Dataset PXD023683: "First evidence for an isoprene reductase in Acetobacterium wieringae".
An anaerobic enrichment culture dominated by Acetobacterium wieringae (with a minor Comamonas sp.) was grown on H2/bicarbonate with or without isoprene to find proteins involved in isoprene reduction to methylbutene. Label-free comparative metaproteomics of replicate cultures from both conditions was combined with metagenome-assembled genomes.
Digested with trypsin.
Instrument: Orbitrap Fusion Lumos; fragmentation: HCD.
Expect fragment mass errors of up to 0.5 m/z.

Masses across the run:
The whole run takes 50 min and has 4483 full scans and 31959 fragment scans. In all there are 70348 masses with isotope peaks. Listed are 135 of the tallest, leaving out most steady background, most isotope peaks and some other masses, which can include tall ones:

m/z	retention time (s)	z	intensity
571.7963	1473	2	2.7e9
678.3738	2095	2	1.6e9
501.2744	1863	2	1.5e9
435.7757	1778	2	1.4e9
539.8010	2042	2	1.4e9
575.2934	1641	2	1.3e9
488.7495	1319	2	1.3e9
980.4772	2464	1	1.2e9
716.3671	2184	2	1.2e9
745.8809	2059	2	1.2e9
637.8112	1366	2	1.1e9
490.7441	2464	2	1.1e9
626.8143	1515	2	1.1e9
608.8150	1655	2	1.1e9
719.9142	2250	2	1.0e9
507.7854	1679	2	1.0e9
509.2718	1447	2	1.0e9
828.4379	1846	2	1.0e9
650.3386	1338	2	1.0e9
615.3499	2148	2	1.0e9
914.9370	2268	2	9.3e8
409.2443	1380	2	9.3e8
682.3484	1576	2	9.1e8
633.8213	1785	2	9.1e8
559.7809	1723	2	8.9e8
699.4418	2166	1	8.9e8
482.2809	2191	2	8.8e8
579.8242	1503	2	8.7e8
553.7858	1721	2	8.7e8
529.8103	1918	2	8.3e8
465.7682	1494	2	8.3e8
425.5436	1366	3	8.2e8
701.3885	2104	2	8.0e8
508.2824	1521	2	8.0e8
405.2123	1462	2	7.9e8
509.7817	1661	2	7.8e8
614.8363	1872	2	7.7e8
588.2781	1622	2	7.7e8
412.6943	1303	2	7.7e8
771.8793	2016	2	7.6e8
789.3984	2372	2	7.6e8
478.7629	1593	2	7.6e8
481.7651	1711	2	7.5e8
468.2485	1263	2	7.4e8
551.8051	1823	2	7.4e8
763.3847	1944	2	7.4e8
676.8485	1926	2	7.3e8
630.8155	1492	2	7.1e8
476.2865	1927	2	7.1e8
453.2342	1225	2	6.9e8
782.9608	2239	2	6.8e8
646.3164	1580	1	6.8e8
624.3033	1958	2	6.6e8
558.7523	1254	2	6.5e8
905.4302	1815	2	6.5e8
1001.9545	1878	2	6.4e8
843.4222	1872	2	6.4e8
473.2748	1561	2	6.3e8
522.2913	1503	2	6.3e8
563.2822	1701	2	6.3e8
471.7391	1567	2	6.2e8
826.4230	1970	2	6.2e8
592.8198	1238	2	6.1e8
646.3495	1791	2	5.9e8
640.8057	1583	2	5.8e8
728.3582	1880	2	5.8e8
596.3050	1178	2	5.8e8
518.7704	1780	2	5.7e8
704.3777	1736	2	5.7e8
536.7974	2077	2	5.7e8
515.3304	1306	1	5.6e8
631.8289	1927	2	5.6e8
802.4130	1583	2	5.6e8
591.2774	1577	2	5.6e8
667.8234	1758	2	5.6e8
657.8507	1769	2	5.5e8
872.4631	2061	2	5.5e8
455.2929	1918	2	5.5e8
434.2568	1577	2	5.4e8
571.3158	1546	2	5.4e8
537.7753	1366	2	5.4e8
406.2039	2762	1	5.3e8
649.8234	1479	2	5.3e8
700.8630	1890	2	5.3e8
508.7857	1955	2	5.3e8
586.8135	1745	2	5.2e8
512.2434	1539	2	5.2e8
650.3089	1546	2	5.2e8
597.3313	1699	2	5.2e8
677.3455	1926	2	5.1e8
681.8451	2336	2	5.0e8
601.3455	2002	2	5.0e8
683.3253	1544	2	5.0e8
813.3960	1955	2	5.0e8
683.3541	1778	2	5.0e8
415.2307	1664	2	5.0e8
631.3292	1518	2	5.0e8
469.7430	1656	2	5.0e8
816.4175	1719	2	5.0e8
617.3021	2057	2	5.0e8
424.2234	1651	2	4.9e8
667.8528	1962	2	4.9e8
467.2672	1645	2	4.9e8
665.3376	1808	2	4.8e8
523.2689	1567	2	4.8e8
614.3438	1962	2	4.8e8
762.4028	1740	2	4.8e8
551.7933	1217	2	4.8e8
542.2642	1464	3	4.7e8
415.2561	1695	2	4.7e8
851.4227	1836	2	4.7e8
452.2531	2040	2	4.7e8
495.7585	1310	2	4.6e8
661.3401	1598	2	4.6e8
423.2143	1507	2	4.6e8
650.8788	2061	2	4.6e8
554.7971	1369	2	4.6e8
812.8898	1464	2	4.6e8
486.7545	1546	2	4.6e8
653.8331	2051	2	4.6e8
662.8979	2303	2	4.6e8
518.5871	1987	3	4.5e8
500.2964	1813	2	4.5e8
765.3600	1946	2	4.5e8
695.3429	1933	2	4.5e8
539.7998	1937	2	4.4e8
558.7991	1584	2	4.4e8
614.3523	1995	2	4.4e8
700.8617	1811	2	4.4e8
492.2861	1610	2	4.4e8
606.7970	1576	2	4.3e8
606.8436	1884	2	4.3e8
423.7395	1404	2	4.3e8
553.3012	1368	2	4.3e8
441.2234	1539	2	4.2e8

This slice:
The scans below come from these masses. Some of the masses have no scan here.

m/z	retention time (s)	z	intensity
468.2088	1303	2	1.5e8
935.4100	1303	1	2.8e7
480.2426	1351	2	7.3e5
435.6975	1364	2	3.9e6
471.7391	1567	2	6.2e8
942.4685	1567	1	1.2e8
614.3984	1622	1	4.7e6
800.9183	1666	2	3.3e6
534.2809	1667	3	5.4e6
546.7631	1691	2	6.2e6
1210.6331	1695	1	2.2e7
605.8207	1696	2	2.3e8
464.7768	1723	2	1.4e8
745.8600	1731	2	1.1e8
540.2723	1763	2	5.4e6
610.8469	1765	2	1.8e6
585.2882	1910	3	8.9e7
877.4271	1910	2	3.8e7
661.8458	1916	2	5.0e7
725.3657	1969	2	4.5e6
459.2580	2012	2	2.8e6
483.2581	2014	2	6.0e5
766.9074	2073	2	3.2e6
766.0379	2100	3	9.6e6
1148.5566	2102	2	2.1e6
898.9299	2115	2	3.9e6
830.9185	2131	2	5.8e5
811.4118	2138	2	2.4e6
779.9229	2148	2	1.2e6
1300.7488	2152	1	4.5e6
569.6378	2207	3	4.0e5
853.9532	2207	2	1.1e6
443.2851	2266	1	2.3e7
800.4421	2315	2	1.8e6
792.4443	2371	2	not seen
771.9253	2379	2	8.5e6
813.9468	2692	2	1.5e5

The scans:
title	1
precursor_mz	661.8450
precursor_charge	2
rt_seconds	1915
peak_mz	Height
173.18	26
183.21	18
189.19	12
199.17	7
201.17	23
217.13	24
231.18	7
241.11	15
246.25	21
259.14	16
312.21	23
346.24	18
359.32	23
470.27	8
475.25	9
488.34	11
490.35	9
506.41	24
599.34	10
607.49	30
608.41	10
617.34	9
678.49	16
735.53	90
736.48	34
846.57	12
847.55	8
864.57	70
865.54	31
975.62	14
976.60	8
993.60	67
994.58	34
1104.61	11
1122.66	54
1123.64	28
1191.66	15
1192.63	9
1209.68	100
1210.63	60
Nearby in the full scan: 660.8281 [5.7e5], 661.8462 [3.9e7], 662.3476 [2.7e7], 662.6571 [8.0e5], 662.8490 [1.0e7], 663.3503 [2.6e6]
Peak annotations: 246.25 (y2), 359.32 (y3), 506.41 (y4), 607.49 (y5), 678.49 (y6), 735.53 (y7), 864.57 (y8), 993.60 (y9), 1122.66 (y10), 1209.68 (y11), 201.17 (b2), 846.57 (y8-H2O), 975.62 (y9-H2O), 1104.61 (y10-H2O), 1191.66 (y11-H2O), 183.21 (b2-H2O), 312.21 (b3-H2O), 173.18 (a2), 617.34 (a6), 488.34 (y4-H2O or y9-H2O++), 608.41 (y5 isotope), 736.48 (y7 isotope), 865.54 (y8 isotope), 994.58 (y9 isotope), 1123.64 (y10 isotope), 1210.63 (y11 isotope)
Proposed peptides: {"ISEEEGATFIVK": 0.99}

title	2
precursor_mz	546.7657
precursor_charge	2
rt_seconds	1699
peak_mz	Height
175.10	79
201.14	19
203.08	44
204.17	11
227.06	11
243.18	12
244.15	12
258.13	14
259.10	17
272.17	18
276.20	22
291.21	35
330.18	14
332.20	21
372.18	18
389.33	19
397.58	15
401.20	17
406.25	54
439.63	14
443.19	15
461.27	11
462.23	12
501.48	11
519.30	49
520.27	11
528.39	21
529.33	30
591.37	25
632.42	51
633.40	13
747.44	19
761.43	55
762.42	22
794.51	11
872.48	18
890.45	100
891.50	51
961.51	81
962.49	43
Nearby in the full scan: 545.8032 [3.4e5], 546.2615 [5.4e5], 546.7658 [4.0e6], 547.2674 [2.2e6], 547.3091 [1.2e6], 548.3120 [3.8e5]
Peak annotations: 204.17 (y2), 291.21 (y3), 406.25 (y4), 519.30 (y5), 632.42 (y6), 761.43 (y7), 890.45 (y8), 961.51 (y9), 203.08 (b2), 332.20 (b3), 461.27 (b4), 872.48 (y8-H2O), 443.19 (b4-H2O), 175.10 (a2), 520.27 (y5 isotope), 633.40 (y6 isotope), 762.42 (y7 isotope), 891.50 (y8 isotope), 962.49 (y9 isotope)
Proposed peptides: {"MAEELIDSGK": 0.99}

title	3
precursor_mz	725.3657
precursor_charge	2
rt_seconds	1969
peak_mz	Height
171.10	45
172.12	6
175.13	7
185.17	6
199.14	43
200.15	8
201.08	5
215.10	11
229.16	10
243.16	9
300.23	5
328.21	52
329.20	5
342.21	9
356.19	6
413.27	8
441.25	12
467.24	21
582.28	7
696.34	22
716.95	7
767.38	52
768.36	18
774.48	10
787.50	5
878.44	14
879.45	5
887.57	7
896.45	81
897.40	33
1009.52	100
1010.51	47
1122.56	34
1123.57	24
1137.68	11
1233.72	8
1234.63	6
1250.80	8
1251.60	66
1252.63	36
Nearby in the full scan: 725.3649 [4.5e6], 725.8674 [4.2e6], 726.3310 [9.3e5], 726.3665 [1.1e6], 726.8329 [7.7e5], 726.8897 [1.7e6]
Peak annotations: 175.13 (y1), 467.24 (y3), 582.28 (y4), 696.34 (y5), 767.38 (y6), 896.45 (y7), 1009.52 (y8), 1122.56 (y9), 1251.60 (y10), 199.14 (b2), 328.21 (b3), 441.25 (b4), 878.44 (y7-H2O), 171.10 (a2), 300.23 (a3), 413.27 (a4), 768.36 (y6 isotope), 897.40 (y7 isotope), 1010.51 (y8 isotope), 1123.57 (y9 isotope), 1252.63 (y10 isotope)
Proposed peptides: {"VVEILEANDYER": 0.99}

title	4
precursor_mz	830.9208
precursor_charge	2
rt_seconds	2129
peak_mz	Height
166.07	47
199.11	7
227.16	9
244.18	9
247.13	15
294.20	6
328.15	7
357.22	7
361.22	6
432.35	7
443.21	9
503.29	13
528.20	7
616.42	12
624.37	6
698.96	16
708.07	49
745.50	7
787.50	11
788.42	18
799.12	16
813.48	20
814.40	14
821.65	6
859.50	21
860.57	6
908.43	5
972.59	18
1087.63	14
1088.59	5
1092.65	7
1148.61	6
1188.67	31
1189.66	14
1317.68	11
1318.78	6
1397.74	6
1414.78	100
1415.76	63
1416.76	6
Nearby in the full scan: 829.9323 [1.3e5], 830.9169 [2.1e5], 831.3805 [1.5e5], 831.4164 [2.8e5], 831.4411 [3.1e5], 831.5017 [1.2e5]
Peak annotations: 361.22 (y3), 432.35 (y4), 503.29 (y5), 616.42 (y6), 745.50 (y7), 859.50 (y8), 972.59 (y9), 1087.63 (y10), 1188.67 (y11), 1317.68 (y12), 1414.78 (y13), 708.07 (y13++), 247.13 (b2), 1397.74 (y13-NH3), 698.96 (y13-H2O++), 860.57 (y8 isotope), 1088.59 (y10 isotope), 1189.66 (y11 isotope), 1318.78 (y12 isotope), 1415.76 (y13 isotope)
Proposed peptides: {"VM(ox)PETDLNELAASVR": 0.90}

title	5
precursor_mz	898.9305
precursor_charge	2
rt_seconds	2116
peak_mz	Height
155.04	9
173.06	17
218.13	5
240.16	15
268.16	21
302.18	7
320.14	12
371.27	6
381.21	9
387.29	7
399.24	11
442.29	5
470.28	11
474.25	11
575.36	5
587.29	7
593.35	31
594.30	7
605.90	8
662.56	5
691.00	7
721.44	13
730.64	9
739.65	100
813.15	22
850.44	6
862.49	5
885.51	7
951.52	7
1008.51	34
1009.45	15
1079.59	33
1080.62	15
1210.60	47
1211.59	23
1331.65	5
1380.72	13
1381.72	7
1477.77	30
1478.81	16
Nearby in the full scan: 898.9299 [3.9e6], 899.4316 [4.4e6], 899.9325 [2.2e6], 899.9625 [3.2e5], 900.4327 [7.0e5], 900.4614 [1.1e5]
Peak annotations: 218.13 (y2), 381.21 (y3), 593.35 (y5), 721.44 (y6), 850.44 (y7), 951.52 (y8), 1008.51 (y9), 1079.59 (y10), 1210.60 (y11), 605.90 (y11++), 662.56 (y12++), 1380.72 (y13), 691.00 (y13++), 1477.77 (y14), 739.65 (y14++), 813.15 (y15++), 173.06 (b1), 320.14 (b2), 474.25 (b4), 587.29 (b5), 575.36 (y5-H2O), 730.64 (y14-H2O++), 302.18 (b2-H2O), 399.24 (b3-H2O), 594.30 (y5 isotope), 1009.45 (y9 isotope), 1080.62 (y10 isotope), 1211.59 (y11 isotope), 1381.72 (y13 isotope), 1478.81 (y14 isotope)
Proposed peptides: {"(carb)-EFPGIMAGTEKPDYAK": 0.90}

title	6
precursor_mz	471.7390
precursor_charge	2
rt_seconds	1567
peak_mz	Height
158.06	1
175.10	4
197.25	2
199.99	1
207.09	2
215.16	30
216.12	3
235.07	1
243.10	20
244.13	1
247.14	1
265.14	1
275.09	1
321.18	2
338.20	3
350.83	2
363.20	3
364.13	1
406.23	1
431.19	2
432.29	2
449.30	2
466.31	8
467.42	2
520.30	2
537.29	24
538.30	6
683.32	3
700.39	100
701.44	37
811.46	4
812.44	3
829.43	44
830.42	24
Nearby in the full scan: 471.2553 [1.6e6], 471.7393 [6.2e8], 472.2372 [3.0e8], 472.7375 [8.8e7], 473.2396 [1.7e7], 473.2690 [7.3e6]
Peak annotations: 175.10 (y1), 338.20 (y2), 466.31 (y3), 537.29 (y4), 700.39 (y5), 829.43 (y6), 243.10 (b2), 321.18 (y2-NH3), 683.32 (y5-NH3), 811.46 (y6-H2O), 215.16 (a2), 467.42 (y3 isotope), 538.30 (y4 isotope), 701.44 (y5 isotope), 830.42 (y6 isotope)
Proposed peptides: {"IEYAQYR": 0.99}

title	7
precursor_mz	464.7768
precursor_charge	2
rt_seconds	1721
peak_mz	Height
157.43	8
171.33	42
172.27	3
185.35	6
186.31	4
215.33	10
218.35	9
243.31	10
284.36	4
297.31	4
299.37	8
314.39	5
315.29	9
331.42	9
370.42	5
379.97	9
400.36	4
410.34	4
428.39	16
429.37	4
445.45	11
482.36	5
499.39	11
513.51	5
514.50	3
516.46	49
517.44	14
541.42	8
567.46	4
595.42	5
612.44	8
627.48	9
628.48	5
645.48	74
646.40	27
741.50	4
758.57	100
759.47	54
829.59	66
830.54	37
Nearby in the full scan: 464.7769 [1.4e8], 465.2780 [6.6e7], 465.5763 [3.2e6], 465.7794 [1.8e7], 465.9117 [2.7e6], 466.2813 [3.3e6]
Peak annotations: 218.35 (y2), 331.42 (y3), 445.45 (y4), 516.46 (y5), 645.48 (y6), 758.57 (y7), 379.97 (y7++), 829.59 (y8), 171.33 (b2), 284.36 (b3), 428.39 (y4-NH3), 499.39 (y5-NH3), 627.48 (y6-H2O), 741.50 (y7-NH3), 429.37 (y4-NH3 isotope), 517.44 (y5 isotope), 646.40 (y6 isotope), 759.47 (y7 isotope), 830.54 (y8 isotope)
Proposed peptides: {"VALEANLAK": 0.99}

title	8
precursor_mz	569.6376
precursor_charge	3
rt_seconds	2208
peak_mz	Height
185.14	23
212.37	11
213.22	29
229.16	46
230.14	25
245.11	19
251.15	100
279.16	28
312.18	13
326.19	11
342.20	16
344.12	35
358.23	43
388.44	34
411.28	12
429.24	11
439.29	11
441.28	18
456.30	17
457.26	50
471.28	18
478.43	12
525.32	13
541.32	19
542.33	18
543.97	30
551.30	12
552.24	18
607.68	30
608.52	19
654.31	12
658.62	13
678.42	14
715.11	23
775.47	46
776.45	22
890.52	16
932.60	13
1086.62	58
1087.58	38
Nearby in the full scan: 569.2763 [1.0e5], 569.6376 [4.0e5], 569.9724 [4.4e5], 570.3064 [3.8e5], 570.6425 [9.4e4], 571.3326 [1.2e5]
Peak annotations: 478.43 (y4), 678.42 (y6), 775.47 (y7), 388.44 (y7++), 890.52 (y8), 1086.62 (y10), 543.97 (y10++), 658.62 (y12++), 715.11 (y13++), 279.16 (b2), 932.60 (b8), 251.15 (a2), 607.68 (y11++ or y5), 776.45 (y7 isotope), 1087.58 (y10 isotope)
Proposed peptides: {"DYITKPVDPAELFAK": 0.99}

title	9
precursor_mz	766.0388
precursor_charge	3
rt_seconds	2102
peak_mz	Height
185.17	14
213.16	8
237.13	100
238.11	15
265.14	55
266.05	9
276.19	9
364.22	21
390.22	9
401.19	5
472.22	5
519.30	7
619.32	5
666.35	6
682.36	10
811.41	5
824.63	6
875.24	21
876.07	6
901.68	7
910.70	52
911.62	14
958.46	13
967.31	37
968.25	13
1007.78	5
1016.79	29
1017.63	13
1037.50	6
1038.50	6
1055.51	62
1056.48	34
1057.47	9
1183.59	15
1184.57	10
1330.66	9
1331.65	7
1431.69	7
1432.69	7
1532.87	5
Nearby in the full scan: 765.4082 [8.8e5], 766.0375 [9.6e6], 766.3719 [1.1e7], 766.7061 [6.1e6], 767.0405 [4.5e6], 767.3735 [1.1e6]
Peak annotations: 276.19 (y2), 390.22 (y3), 519.30 (y4), 682.36 (y5), 811.41 (y6), 958.46 (y7), 1055.51 (y8), 1183.59 (y9), 1330.66 (y10), 1431.69 (y11), 1532.87 (y12), 824.63 (y13++), 875.24 (y14++), 910.70 (y15++), 967.31 (y16++), 1016.79 (y17++), 265.14 (b2), 364.22 (b3), 1037.50 (y8-H2O), 1038.50 (y8-NH3), 901.68 (y15-H2O++), 237.13 (a2), 1056.48 (y8 isotope), 1184.57 (y9 isotope), 1331.65 (y10 isotope), 1432.69 (y11 isotope)
Proposed peptides: {"TYVIATDTTFKPFEYENEK": 0.99}

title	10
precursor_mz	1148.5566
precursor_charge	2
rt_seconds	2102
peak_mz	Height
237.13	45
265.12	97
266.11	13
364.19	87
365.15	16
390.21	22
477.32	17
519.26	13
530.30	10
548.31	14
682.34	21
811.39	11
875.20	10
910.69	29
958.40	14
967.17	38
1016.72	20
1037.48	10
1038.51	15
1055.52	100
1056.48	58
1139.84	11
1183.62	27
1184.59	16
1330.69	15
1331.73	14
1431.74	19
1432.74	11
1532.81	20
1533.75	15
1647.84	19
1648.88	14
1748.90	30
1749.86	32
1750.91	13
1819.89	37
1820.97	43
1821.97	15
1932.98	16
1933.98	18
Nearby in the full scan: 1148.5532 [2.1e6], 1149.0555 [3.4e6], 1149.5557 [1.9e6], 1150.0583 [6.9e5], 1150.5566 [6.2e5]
The same neutral mass as scan 9, in a different charge state and at about the same time. The peaks in common include that scan's y9, y10, y11, y12, y14++, y15++, y16++ and y17++.
Peak annotations: 390.21 (y3), 519.26 (y4), 682.34 (y5), 811.39 (y6), 958.40 (y7), 1055.52 (y8), 1183.62 (y9), 1330.69 (y10), 1431.74 (y11), 1532.81 (y12), 1647.84 (y13), 1748.90 (y14), 875.20 (y14++), 1819.89 (y15), 910.69 (y15++), 1932.98 (y16), 967.17 (y16++), 1016.72 (y17++), 265.12 (b2), 364.19 (b3), 477.32 (b4), 548.31 (b5), 1037.48 (y8-H2O), 1038.51 (y8-NH3), 530.30 (b5-H2O), 237.13 (a2), 1139.84 (p-H2O++), 365.15 (b3 isotope), 1056.48 (y8 isotope), 1184.59 (y9 isotope), 1331.73 (y10 isotope), 1432.74 (y11 isotope), 1533.75 (y12 isotope), 1648.88 (y13 isotope), 1749.86 (y14 isotope), 1820.97 (y15 isotope), 1933.98 (y16 isotope)
Proposed peptides: {"TYVIATDTTFKPFEYENEK": 0.99}

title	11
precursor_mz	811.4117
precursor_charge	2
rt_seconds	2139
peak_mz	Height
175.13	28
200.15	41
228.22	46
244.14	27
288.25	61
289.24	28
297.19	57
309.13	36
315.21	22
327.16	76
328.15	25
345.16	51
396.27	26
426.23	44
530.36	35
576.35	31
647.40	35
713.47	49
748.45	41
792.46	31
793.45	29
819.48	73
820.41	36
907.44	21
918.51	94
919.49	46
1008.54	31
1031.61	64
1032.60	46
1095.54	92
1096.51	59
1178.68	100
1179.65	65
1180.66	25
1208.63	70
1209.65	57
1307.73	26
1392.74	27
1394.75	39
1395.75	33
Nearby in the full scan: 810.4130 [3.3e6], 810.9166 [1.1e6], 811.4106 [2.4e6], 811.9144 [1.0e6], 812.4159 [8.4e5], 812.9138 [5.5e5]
Peak annotations: 175.13 (y1), 530.36 (y4), 792.46 (y6), 907.44 (y7), 1008.54 (y8), 1095.54 (y9), 1208.63 (y10), 1307.73 (y11), 1394.75 (y12), 228.22 (b2), 315.21 (b3), 297.19 (b3-H2O), 396.27 (b4-H2O), 200.15 (a2), 1096.51 (y9 isotope), 1209.65 (y10 isotope), 1395.75 (y12 isotope)
Proposed peptides: {"NLSVLSTDFDQVQR": 0.99}

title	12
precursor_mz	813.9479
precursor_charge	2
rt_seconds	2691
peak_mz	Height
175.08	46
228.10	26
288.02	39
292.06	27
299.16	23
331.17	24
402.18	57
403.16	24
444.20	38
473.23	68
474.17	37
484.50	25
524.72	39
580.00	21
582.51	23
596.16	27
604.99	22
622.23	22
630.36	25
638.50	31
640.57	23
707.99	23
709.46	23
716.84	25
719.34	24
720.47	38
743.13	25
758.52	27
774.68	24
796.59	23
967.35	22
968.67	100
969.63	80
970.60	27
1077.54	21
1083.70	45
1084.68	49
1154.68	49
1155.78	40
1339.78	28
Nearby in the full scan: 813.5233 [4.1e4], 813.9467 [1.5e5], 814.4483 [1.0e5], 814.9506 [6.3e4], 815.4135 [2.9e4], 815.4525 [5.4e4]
Peak annotations: 331.17 (y3), 444.20 (y4), 630.36 (y6), 758.52 (y7), 968.67 (y9), 1083.70 (y10), 1154.68 (y11), 1339.78 (y13), 175.08 (b1), 288.02 (b2), 402.18 (b3), 473.23 (b4), 1155.78 (y11 isotope)
Proposed peptides: {"(carb)-MLNAADPIQSVIALK": 0.90}

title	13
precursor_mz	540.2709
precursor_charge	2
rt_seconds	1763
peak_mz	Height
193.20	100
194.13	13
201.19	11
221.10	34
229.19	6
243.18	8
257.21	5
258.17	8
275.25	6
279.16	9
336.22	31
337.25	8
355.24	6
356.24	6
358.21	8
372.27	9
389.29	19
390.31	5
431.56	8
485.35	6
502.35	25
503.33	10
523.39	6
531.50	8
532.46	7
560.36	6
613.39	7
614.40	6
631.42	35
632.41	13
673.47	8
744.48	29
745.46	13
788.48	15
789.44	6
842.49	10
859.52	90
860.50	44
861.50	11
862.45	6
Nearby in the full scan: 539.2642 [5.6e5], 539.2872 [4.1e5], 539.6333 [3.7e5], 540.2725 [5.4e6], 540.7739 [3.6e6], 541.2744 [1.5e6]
Peak annotations: 275.25 (y2), 389.29 (y3), 502.35 (y4), 631.42 (y5), 744.48 (y6), 859.52 (y7), 221.10 (b2), 336.22 (b3), 257.21 (y2-H2O), 258.17 (y2-NH3), 372.27 (y3-NH3), 485.35 (y4-NH3), 613.39 (y5-H2O), 842.49 (y7-NH3), 560.36 (b5-H2O), 673.47 (b6-H2O), 788.48 (b7-NH3), 193.20 (a2), 531.50 (p-H2O++), 390.31 (y3 isotope), 503.33 (y4 isotope), 632.41 (y5 isotope), 745.46 (y6 isotope), 789.44 (b7-NH3 isotope), 860.50 (y7 isotope)
Proposed peptides: {"GYDLELNQK": 0.99}

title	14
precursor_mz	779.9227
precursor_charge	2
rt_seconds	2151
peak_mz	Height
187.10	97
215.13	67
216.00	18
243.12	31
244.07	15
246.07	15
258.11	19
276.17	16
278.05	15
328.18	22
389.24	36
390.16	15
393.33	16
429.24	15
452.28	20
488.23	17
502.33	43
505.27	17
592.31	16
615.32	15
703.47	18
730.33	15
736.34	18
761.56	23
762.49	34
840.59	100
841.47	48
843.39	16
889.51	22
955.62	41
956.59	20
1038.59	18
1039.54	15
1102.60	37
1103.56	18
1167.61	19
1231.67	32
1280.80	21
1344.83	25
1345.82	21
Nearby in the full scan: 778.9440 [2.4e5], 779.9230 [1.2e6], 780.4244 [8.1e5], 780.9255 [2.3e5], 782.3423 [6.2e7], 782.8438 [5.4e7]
Peak annotations: 276.17 (y2), 389.24 (y3), 502.33 (y4), 615.32 (y5), 840.59 (y7), 955.62 (y8), 1102.60 (y9), 1231.67 (y10), 1344.83 (y11), 215.13 (b2), 328.18 (b3), 258.11 (y2-H2O), 187.10 (a2), 429.24 (a4), 841.47 (y7 isotope), 956.59 (y8 isotope), 1103.56 (y9 isotope), 1345.82 (y11 isotope)
Proposed peptides: {"TILEM(ox)DPQIILEK": 0.99}

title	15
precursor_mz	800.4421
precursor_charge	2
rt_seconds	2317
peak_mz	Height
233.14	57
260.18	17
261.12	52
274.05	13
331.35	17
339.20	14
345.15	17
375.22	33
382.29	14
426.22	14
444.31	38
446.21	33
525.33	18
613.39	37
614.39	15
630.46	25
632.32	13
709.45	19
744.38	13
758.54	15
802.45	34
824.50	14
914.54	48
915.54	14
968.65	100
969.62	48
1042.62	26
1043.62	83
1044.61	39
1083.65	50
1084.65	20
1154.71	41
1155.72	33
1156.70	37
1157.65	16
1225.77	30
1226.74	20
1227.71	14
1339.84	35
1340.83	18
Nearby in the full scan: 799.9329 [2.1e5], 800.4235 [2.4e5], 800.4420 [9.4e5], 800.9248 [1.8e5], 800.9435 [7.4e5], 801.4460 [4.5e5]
Compared with scan 12, the neutral mass is about 27.01 Da lighter. The peaks in common include scan 12's y3, y4, y6, y7, y9, y10, y11 and y13. Shifted by that mass: scan 12's b2 to 261.12, b3 to 375.22, b4 to 446.21.
Peak annotations: 260.18 (y2), 331.35 (y3), 444.31 (y4), 630.46 (y6), 758.54 (y7), 968.65 (y9), 1083.65 (y10), 1154.71 (y11), 1225.77 (y12), 1339.84 (y13), 261.12 (b2), 375.22 (b3), 446.21 (b4), 632.32 (b6), 1156.70 (b11), 525.33 (y5-H2O), 824.50 (b8-H2O), 233.14 (a2), 613.39 (y12++ or y6-NH3), 969.62 (y9 isotope), 1084.65 (y10 isotope), 1155.72 (y11 isotope), 1157.65 (b11 isotope), 1226.74 (y12 isotope), 1340.83 (y13 isotope)
Proposed peptides: {"M(ox)LNAADPIQSVIALK": 0.99}

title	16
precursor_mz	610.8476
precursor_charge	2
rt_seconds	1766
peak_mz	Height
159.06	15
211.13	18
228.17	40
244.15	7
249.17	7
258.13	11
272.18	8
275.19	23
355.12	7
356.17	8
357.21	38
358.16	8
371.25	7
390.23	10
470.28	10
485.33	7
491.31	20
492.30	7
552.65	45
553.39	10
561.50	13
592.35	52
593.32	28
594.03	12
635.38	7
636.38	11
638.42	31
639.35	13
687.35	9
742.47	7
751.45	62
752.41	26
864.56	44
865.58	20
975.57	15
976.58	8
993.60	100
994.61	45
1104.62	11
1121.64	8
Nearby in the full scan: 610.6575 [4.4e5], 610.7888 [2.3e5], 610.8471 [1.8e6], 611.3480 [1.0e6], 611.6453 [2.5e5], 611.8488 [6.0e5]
Peak annotations: 275.19 (y2), 390.23 (y3), 491.31 (y4), 638.42 (y5), 751.45 (y6), 864.56 (y7), 993.60 (y8), 1121.64 (y9), 561.50 (y9++), 228.17 (b2), 357.21 (b3), 470.28 (b4), 258.13 (y2-NH3), 975.57 (y8-H2O), 1104.62 (y9-NH3), 211.13 (b2-NH3), 358.16 (b3 isotope), 492.30 (y4 isotope), 639.35 (y5 isotope), 752.41 (y6 isotope), 865.58 (y7 isotope), 994.61 (y8 isotope)
Proposed peptides: {"VQEILFTDKK": 0.99}

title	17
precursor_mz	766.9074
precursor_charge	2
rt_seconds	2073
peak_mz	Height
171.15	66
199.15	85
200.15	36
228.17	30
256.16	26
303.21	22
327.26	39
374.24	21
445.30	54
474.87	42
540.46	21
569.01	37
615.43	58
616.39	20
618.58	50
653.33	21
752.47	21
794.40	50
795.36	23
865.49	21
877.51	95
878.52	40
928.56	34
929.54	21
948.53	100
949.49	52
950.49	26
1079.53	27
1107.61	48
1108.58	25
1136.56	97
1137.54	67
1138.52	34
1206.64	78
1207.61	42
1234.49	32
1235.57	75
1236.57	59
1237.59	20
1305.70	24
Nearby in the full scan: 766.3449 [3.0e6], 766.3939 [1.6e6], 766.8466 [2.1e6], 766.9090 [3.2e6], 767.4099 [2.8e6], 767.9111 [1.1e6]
Peak annotations: 653.33 (y5), 752.47 (y6), 865.49 (y7), 1107.61 (y9), 1206.64 (y10), 1305.70 (y11), 228.17 (b2), 327.26 (b3), 540.46 (b5), 1108.58 (y9 isotope), 1207.61 (y10 isotope)
Proposed peptides: {"NLVVNQLVYEEGR": 0.90}

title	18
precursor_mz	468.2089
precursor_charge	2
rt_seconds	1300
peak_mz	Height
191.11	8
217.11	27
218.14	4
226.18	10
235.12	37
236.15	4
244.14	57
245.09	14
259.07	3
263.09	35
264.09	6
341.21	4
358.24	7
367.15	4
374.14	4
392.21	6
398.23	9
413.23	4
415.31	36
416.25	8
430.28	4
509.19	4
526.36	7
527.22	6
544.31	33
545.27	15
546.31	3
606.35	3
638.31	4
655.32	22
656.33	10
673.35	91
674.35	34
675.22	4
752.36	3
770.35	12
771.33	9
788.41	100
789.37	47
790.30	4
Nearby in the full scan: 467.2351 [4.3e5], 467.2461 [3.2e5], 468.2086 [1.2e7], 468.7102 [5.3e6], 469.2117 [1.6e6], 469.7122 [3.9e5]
Peak annotations: 244.14 (y2), 358.24 (y3), 415.31 (y4), 544.31 (y5), 673.35 (y6), 788.41 (y7), 263.09 (b2), 392.21 (b3), 226.18 (y2-H2O), 341.21 (y3-NH3), 398.23 (y4-NH3), 526.36 (y5-H2O), 655.32 (y6-H2O), 770.35 (y7-H2O), 374.14 (b3-H2O), 235.12 (a2), 416.25 (y4 isotope), 545.27 (y5 isotope), 674.35 (y6 isotope)
Proposed peptides: {"FDEEGNPK": 0.99}

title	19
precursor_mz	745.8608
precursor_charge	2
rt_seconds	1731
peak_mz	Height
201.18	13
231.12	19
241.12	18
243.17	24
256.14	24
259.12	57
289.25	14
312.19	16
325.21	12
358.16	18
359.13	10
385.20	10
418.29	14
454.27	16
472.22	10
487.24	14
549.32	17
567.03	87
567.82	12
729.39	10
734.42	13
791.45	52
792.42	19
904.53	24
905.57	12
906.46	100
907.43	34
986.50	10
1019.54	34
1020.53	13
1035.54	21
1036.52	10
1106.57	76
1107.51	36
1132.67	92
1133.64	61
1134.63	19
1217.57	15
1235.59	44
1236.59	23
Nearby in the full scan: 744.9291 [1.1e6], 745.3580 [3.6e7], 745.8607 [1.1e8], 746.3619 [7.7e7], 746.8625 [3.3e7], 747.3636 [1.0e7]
Peak annotations: 289.25 (y3), 418.29 (y4), 549.32 (y5), 734.42 (y7), 791.45 (y8), 906.46 (y9), 1019.54 (y10), 1106.57 (y11), 1235.59 (y12), 256.14 (b3), 385.20 (b4), 472.22 (b5), 201.18 (y2-NH3), 1217.57 (y12-H2O), 454.27 (b5-H2O), 729.39 (a8), 792.42 (y8 isotope), 907.43 (y9 isotope), 1020.53 (y10 isotope), 1107.51 (y11 isotope), 1236.59 (y12 isotope)
Proposed peptides: {"AAIESIDGGQMEAAK": 0.99}

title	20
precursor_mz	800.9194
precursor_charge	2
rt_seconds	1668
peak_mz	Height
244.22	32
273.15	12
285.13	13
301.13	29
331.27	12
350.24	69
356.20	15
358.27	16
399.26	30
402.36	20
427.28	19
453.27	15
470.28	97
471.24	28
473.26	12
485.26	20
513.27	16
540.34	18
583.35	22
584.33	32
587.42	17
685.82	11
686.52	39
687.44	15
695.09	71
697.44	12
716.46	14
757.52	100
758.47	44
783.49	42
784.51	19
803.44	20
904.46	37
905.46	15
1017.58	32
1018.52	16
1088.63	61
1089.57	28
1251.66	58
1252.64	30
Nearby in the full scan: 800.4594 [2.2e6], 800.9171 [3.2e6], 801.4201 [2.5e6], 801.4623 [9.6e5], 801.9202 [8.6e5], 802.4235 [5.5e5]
Peak annotations: 244.22 (y2), 358.27 (y3), 473.26 (y4), 716.46 (y7), 803.44 (y8), 402.36 (y8++), 904.46 (y9), 1017.58 (y10), 1088.63 (y11), 1251.66 (y12), 695.09 (y13++), 350.24 (b3), 513.27 (b4), 584.33 (b5), 697.44 (b6), 485.26 (a4), 905.46 (y9 isotope), 1018.52 (y10 isotope), 1089.57 (y11 isotope), 1252.64 (y12 isotope)
Proposed peptides: {"IVHYALTSGSVDNPK": 0.99}

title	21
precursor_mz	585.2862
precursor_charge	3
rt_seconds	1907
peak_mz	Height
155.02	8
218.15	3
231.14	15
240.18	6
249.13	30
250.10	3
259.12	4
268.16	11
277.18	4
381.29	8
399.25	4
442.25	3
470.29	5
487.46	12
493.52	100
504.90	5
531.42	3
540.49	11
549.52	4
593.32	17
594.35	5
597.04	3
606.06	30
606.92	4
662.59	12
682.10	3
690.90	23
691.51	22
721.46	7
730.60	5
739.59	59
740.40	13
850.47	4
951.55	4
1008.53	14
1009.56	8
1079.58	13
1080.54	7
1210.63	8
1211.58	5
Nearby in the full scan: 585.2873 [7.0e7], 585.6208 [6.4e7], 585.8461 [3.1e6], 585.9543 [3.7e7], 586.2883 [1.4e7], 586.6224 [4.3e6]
Relative to scan 5, the neutral mass is about 43.01 Da lighter. Shared peaks include that scan's y8, y9, y10, y11, y11++, y12++, y13++ and y14++. Shifted by that mass: scan 5's b2 to 277.18.
Peak annotations: 218.15 (y2), 381.29 (y3), 593.32 (y5), 721.46 (y6), 850.47 (y7), 951.55 (y8), 1008.53 (y9), 504.90 (y9++), 1079.58 (y10), 540.49 (y10++), 1210.63 (y11), 606.06 (y11++), 662.59 (y12++), 442.25 (y12+++), 690.90 (y13++), 739.59 (y14++), 493.52 (y14+++), 277.18 (b2), 531.42 (y10-H2O++), 730.60 (y14-H2O++), 487.46 (y14-H2O+++), 259.12 (b2-H2O), 249.13 (a2), 594.35 (y5 isotope), 1009.56 (y9 isotope), 1080.54 (y10 isotope), 1211.58 (y11 isotope)
Proposed peptides: {"EFPGIMAGTEKPDYAK": 0.99}

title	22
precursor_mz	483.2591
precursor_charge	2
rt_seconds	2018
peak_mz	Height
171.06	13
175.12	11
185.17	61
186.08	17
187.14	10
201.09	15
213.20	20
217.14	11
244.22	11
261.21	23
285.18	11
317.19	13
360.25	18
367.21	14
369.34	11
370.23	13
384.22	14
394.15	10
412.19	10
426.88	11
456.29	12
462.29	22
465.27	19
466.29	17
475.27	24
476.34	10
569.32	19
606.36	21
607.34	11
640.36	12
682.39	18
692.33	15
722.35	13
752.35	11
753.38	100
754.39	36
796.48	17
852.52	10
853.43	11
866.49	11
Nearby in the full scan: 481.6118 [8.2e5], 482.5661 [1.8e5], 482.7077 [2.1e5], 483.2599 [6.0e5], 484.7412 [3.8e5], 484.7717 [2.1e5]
Peak annotations: 261.21 (y3), 475.27 (y5), 753.38 (y7), 866.49 (y8), 213.20 (b2), 185.17 (a2), 360.25 (b3 or y4), 606.36 (y6 or b5), 476.34 (y5 isotope), 754.39 (y7 isotope)
Proposed peptides: {"VIFMDVGGK": 0.99}

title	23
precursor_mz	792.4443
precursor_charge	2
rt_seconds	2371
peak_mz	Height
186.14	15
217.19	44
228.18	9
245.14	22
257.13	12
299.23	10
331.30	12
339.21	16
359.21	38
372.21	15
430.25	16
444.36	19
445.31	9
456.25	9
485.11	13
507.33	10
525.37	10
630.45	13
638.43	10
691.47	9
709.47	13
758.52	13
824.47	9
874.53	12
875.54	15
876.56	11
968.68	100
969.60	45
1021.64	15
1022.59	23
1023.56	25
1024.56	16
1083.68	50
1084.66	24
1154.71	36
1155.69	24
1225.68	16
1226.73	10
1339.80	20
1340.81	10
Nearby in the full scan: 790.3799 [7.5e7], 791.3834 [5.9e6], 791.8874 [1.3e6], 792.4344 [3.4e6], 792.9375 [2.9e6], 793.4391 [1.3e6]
Compared with scan 15, this peptide measures about 16.00 Da lighter. Recurring here: that scan's y4, y6, y7, y9, y10, y11, y12 and y13. Shifted by that mass: scan 15's b2 to 245.14, b3 to 359.21, b4 to 430.25.
Peak annotations: 331.30 (y3), 444.36 (y4), 630.45 (y6), 758.52 (y7), 968.68 (y9), 485.11 (y9++), 1083.68 (y10), 1154.71 (y11), 1225.68 (y12), 1339.80 (y13), 245.14 (b2), 359.21 (b3), 430.25 (b4), 525.37 (y5-H2O), 228.18 (b2-NH3), 1023.56 (b10-H2O), 217.19 (a2), 969.60 (y9 isotope), 1084.66 (y10 isotope), 1155.69 (y11 isotope), 1226.73 (y12 isotope), 1340.81 (y13 isotope)
Proposed peptides: {"MLNAADPIQSVIALK": 0.99}

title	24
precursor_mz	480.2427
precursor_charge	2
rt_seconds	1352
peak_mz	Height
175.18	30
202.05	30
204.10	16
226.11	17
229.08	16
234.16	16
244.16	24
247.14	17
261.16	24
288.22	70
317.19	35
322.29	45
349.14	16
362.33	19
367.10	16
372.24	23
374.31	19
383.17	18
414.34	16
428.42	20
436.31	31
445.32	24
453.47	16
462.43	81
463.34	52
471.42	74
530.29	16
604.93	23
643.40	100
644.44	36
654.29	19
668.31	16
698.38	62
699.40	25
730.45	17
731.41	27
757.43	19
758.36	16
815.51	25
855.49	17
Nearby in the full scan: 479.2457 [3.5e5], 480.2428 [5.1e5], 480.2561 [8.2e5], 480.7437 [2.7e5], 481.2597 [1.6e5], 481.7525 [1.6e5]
Peak annotations: 261.16 (y2), 374.31 (y3), 445.32 (y4), 643.40 (y6), 322.29 (y6++), 815.51 (y8), 202.05 (b3), 317.19 (b4), 414.34 (b5), 244.16 (y2-NH3), 855.49 (y9-NH3), 471.42 (p-H2O++), 644.44 (y6 isotope)
Proposed peptides: {"SGGDPTALNK": 0.99}

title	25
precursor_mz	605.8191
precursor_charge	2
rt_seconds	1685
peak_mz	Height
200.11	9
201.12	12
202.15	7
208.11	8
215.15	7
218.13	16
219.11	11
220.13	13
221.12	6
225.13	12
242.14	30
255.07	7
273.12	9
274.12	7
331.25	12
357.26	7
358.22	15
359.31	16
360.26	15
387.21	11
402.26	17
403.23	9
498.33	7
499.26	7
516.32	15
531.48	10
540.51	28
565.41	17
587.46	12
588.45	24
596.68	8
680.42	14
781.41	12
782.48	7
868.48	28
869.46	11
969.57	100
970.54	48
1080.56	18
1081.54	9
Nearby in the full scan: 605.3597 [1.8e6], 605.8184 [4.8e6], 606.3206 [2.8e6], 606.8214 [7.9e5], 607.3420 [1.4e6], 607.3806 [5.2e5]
Peak annotations: 331.25 (y3), 402.26 (y4), 565.41 (y5), 680.42 (y6), 781.41 (y7), 868.48 (y8), 969.57 (y9), 531.48 (b5), 1080.56 (y10-NH3), 540.51 (y10-H2O++), 225.13 (b2-NH3), 242.14 (b2 or y2-H2O), 782.48 (y7 isotope), 869.46 (y8 isotope), 970.54 (y9 isotope), 1081.54 (y10-NH3 isotope)
Proposed peptides: {"IKTSTDYAALQ": 0.95}

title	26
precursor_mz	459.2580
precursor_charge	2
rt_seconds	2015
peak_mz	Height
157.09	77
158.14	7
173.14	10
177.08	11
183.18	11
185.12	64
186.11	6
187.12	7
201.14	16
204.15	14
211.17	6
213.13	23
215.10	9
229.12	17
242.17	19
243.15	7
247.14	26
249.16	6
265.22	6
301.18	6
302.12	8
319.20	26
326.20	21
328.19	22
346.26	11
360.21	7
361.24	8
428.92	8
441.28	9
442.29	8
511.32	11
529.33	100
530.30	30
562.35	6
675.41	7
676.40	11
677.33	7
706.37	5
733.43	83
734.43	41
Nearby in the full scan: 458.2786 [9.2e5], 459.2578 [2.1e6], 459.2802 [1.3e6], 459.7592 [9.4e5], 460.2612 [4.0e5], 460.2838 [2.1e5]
Peak annotations: 204.15 (y2), 319.20 (y3), 529.33 (y5), 265.22 (y5++), 676.40 (y6), 733.43 (y7), 185.12 (b2), 242.17 (b3), 187.12 (y2-NH3), 301.18 (y3-H2O), 302.12 (y3-NH3), 511.32 (y5-H2O), 157.09 (a2), 361.24 (a4), 530.30 (y5 isotope), 734.43 (y7 isotope)
Proposed peptides: {"ALGFPIDGK": 0.99}

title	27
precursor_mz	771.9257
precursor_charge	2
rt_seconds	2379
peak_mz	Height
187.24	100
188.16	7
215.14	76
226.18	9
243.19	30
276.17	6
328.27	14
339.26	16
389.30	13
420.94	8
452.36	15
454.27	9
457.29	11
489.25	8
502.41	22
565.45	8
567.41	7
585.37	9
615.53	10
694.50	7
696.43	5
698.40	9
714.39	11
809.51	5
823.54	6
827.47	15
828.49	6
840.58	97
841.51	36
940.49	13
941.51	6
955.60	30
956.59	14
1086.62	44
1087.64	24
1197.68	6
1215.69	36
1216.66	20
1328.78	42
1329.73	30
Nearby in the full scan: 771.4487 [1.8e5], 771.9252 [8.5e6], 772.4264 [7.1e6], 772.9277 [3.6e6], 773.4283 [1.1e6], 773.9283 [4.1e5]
Against scan 14, this peptide measures about 15.99 Da lighter. Recurring here: scan 14's b2, b3, y2, y3, y4, y5, y7 and y8. Shifted by that mass: that scan's y9 to 1086.62, y10 to 1215.69, y11 to 1328.78.
Peak annotations: 276.17 (y2), 389.30 (y3), 502.41 (y4), 615.53 (y5), 840.58 (y7), 420.94 (y7++), 955.60 (y8), 1086.62 (y9), 1215.69 (y10), 1328.78 (y11), 215.14 (b2), 328.27 (b3), 457.29 (b4), 823.54 (y7-NH3), 1197.68 (y10-H2O), 187.24 (a2), 841.51 (y7 isotope), 956.59 (y8 isotope), 1087.64 (y9 isotope), 1216.66 (y10 isotope), 1329.73 (y11 isotope)
Proposed peptides: {"TILEMDPQIILEK": 0.99}

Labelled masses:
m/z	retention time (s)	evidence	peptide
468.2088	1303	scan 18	FDEEGNPK
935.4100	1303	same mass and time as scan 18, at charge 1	FDEEGNPK
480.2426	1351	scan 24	SGGDPTALNK
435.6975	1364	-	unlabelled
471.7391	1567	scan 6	IEYAQYR
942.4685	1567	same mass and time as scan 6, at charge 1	IEYAQYR
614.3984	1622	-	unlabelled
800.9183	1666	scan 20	IVHYALTSGSVDNPK
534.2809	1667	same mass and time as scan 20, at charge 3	IVHYALTSGSVDNPK
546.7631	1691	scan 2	MAEELIDSGK
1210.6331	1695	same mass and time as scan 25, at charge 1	IKTSTDYAALQ
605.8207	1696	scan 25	IKTSTDYAALQ
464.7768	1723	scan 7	VALEANLAK
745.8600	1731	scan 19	AAIESIDGGQMEAAK
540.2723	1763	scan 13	GYDLELNQK
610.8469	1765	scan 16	VQEILFTDKK
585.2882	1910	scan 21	EFPGIMAGTEKPDYAK
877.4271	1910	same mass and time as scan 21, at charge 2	EFPGIMAGTEKPDYAK
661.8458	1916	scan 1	ISEEEGATFIVK
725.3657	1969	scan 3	VVEILEANDYER
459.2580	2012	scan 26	ALGFPIDGK
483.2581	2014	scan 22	VIFMDVGGK
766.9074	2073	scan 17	NLVVNQLVYEEGR
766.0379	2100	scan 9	TYVIATDTTFKPFEYENEK
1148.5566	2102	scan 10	TYVIATDTTFKPFEYENEK
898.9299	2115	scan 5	(carb)-EFPGIMAGTEKPDYAK
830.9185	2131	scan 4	VM(ox)PETDLNELAASVR
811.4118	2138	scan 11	NLSVLSTDFDQVQR
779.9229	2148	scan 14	TILEM(ox)DPQIILEK
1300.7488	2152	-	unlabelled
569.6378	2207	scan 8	DYITKPVDPAELFAK
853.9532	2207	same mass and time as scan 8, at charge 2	DYITKPVDPAELFAK
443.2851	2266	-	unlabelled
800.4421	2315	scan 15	M(ox)LNAADPIQSVIALK
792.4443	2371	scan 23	MLNAADPIQSVIALK
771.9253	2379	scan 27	TILEMDPQIILEK
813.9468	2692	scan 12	(carb)-MLNAADPIQSVIALK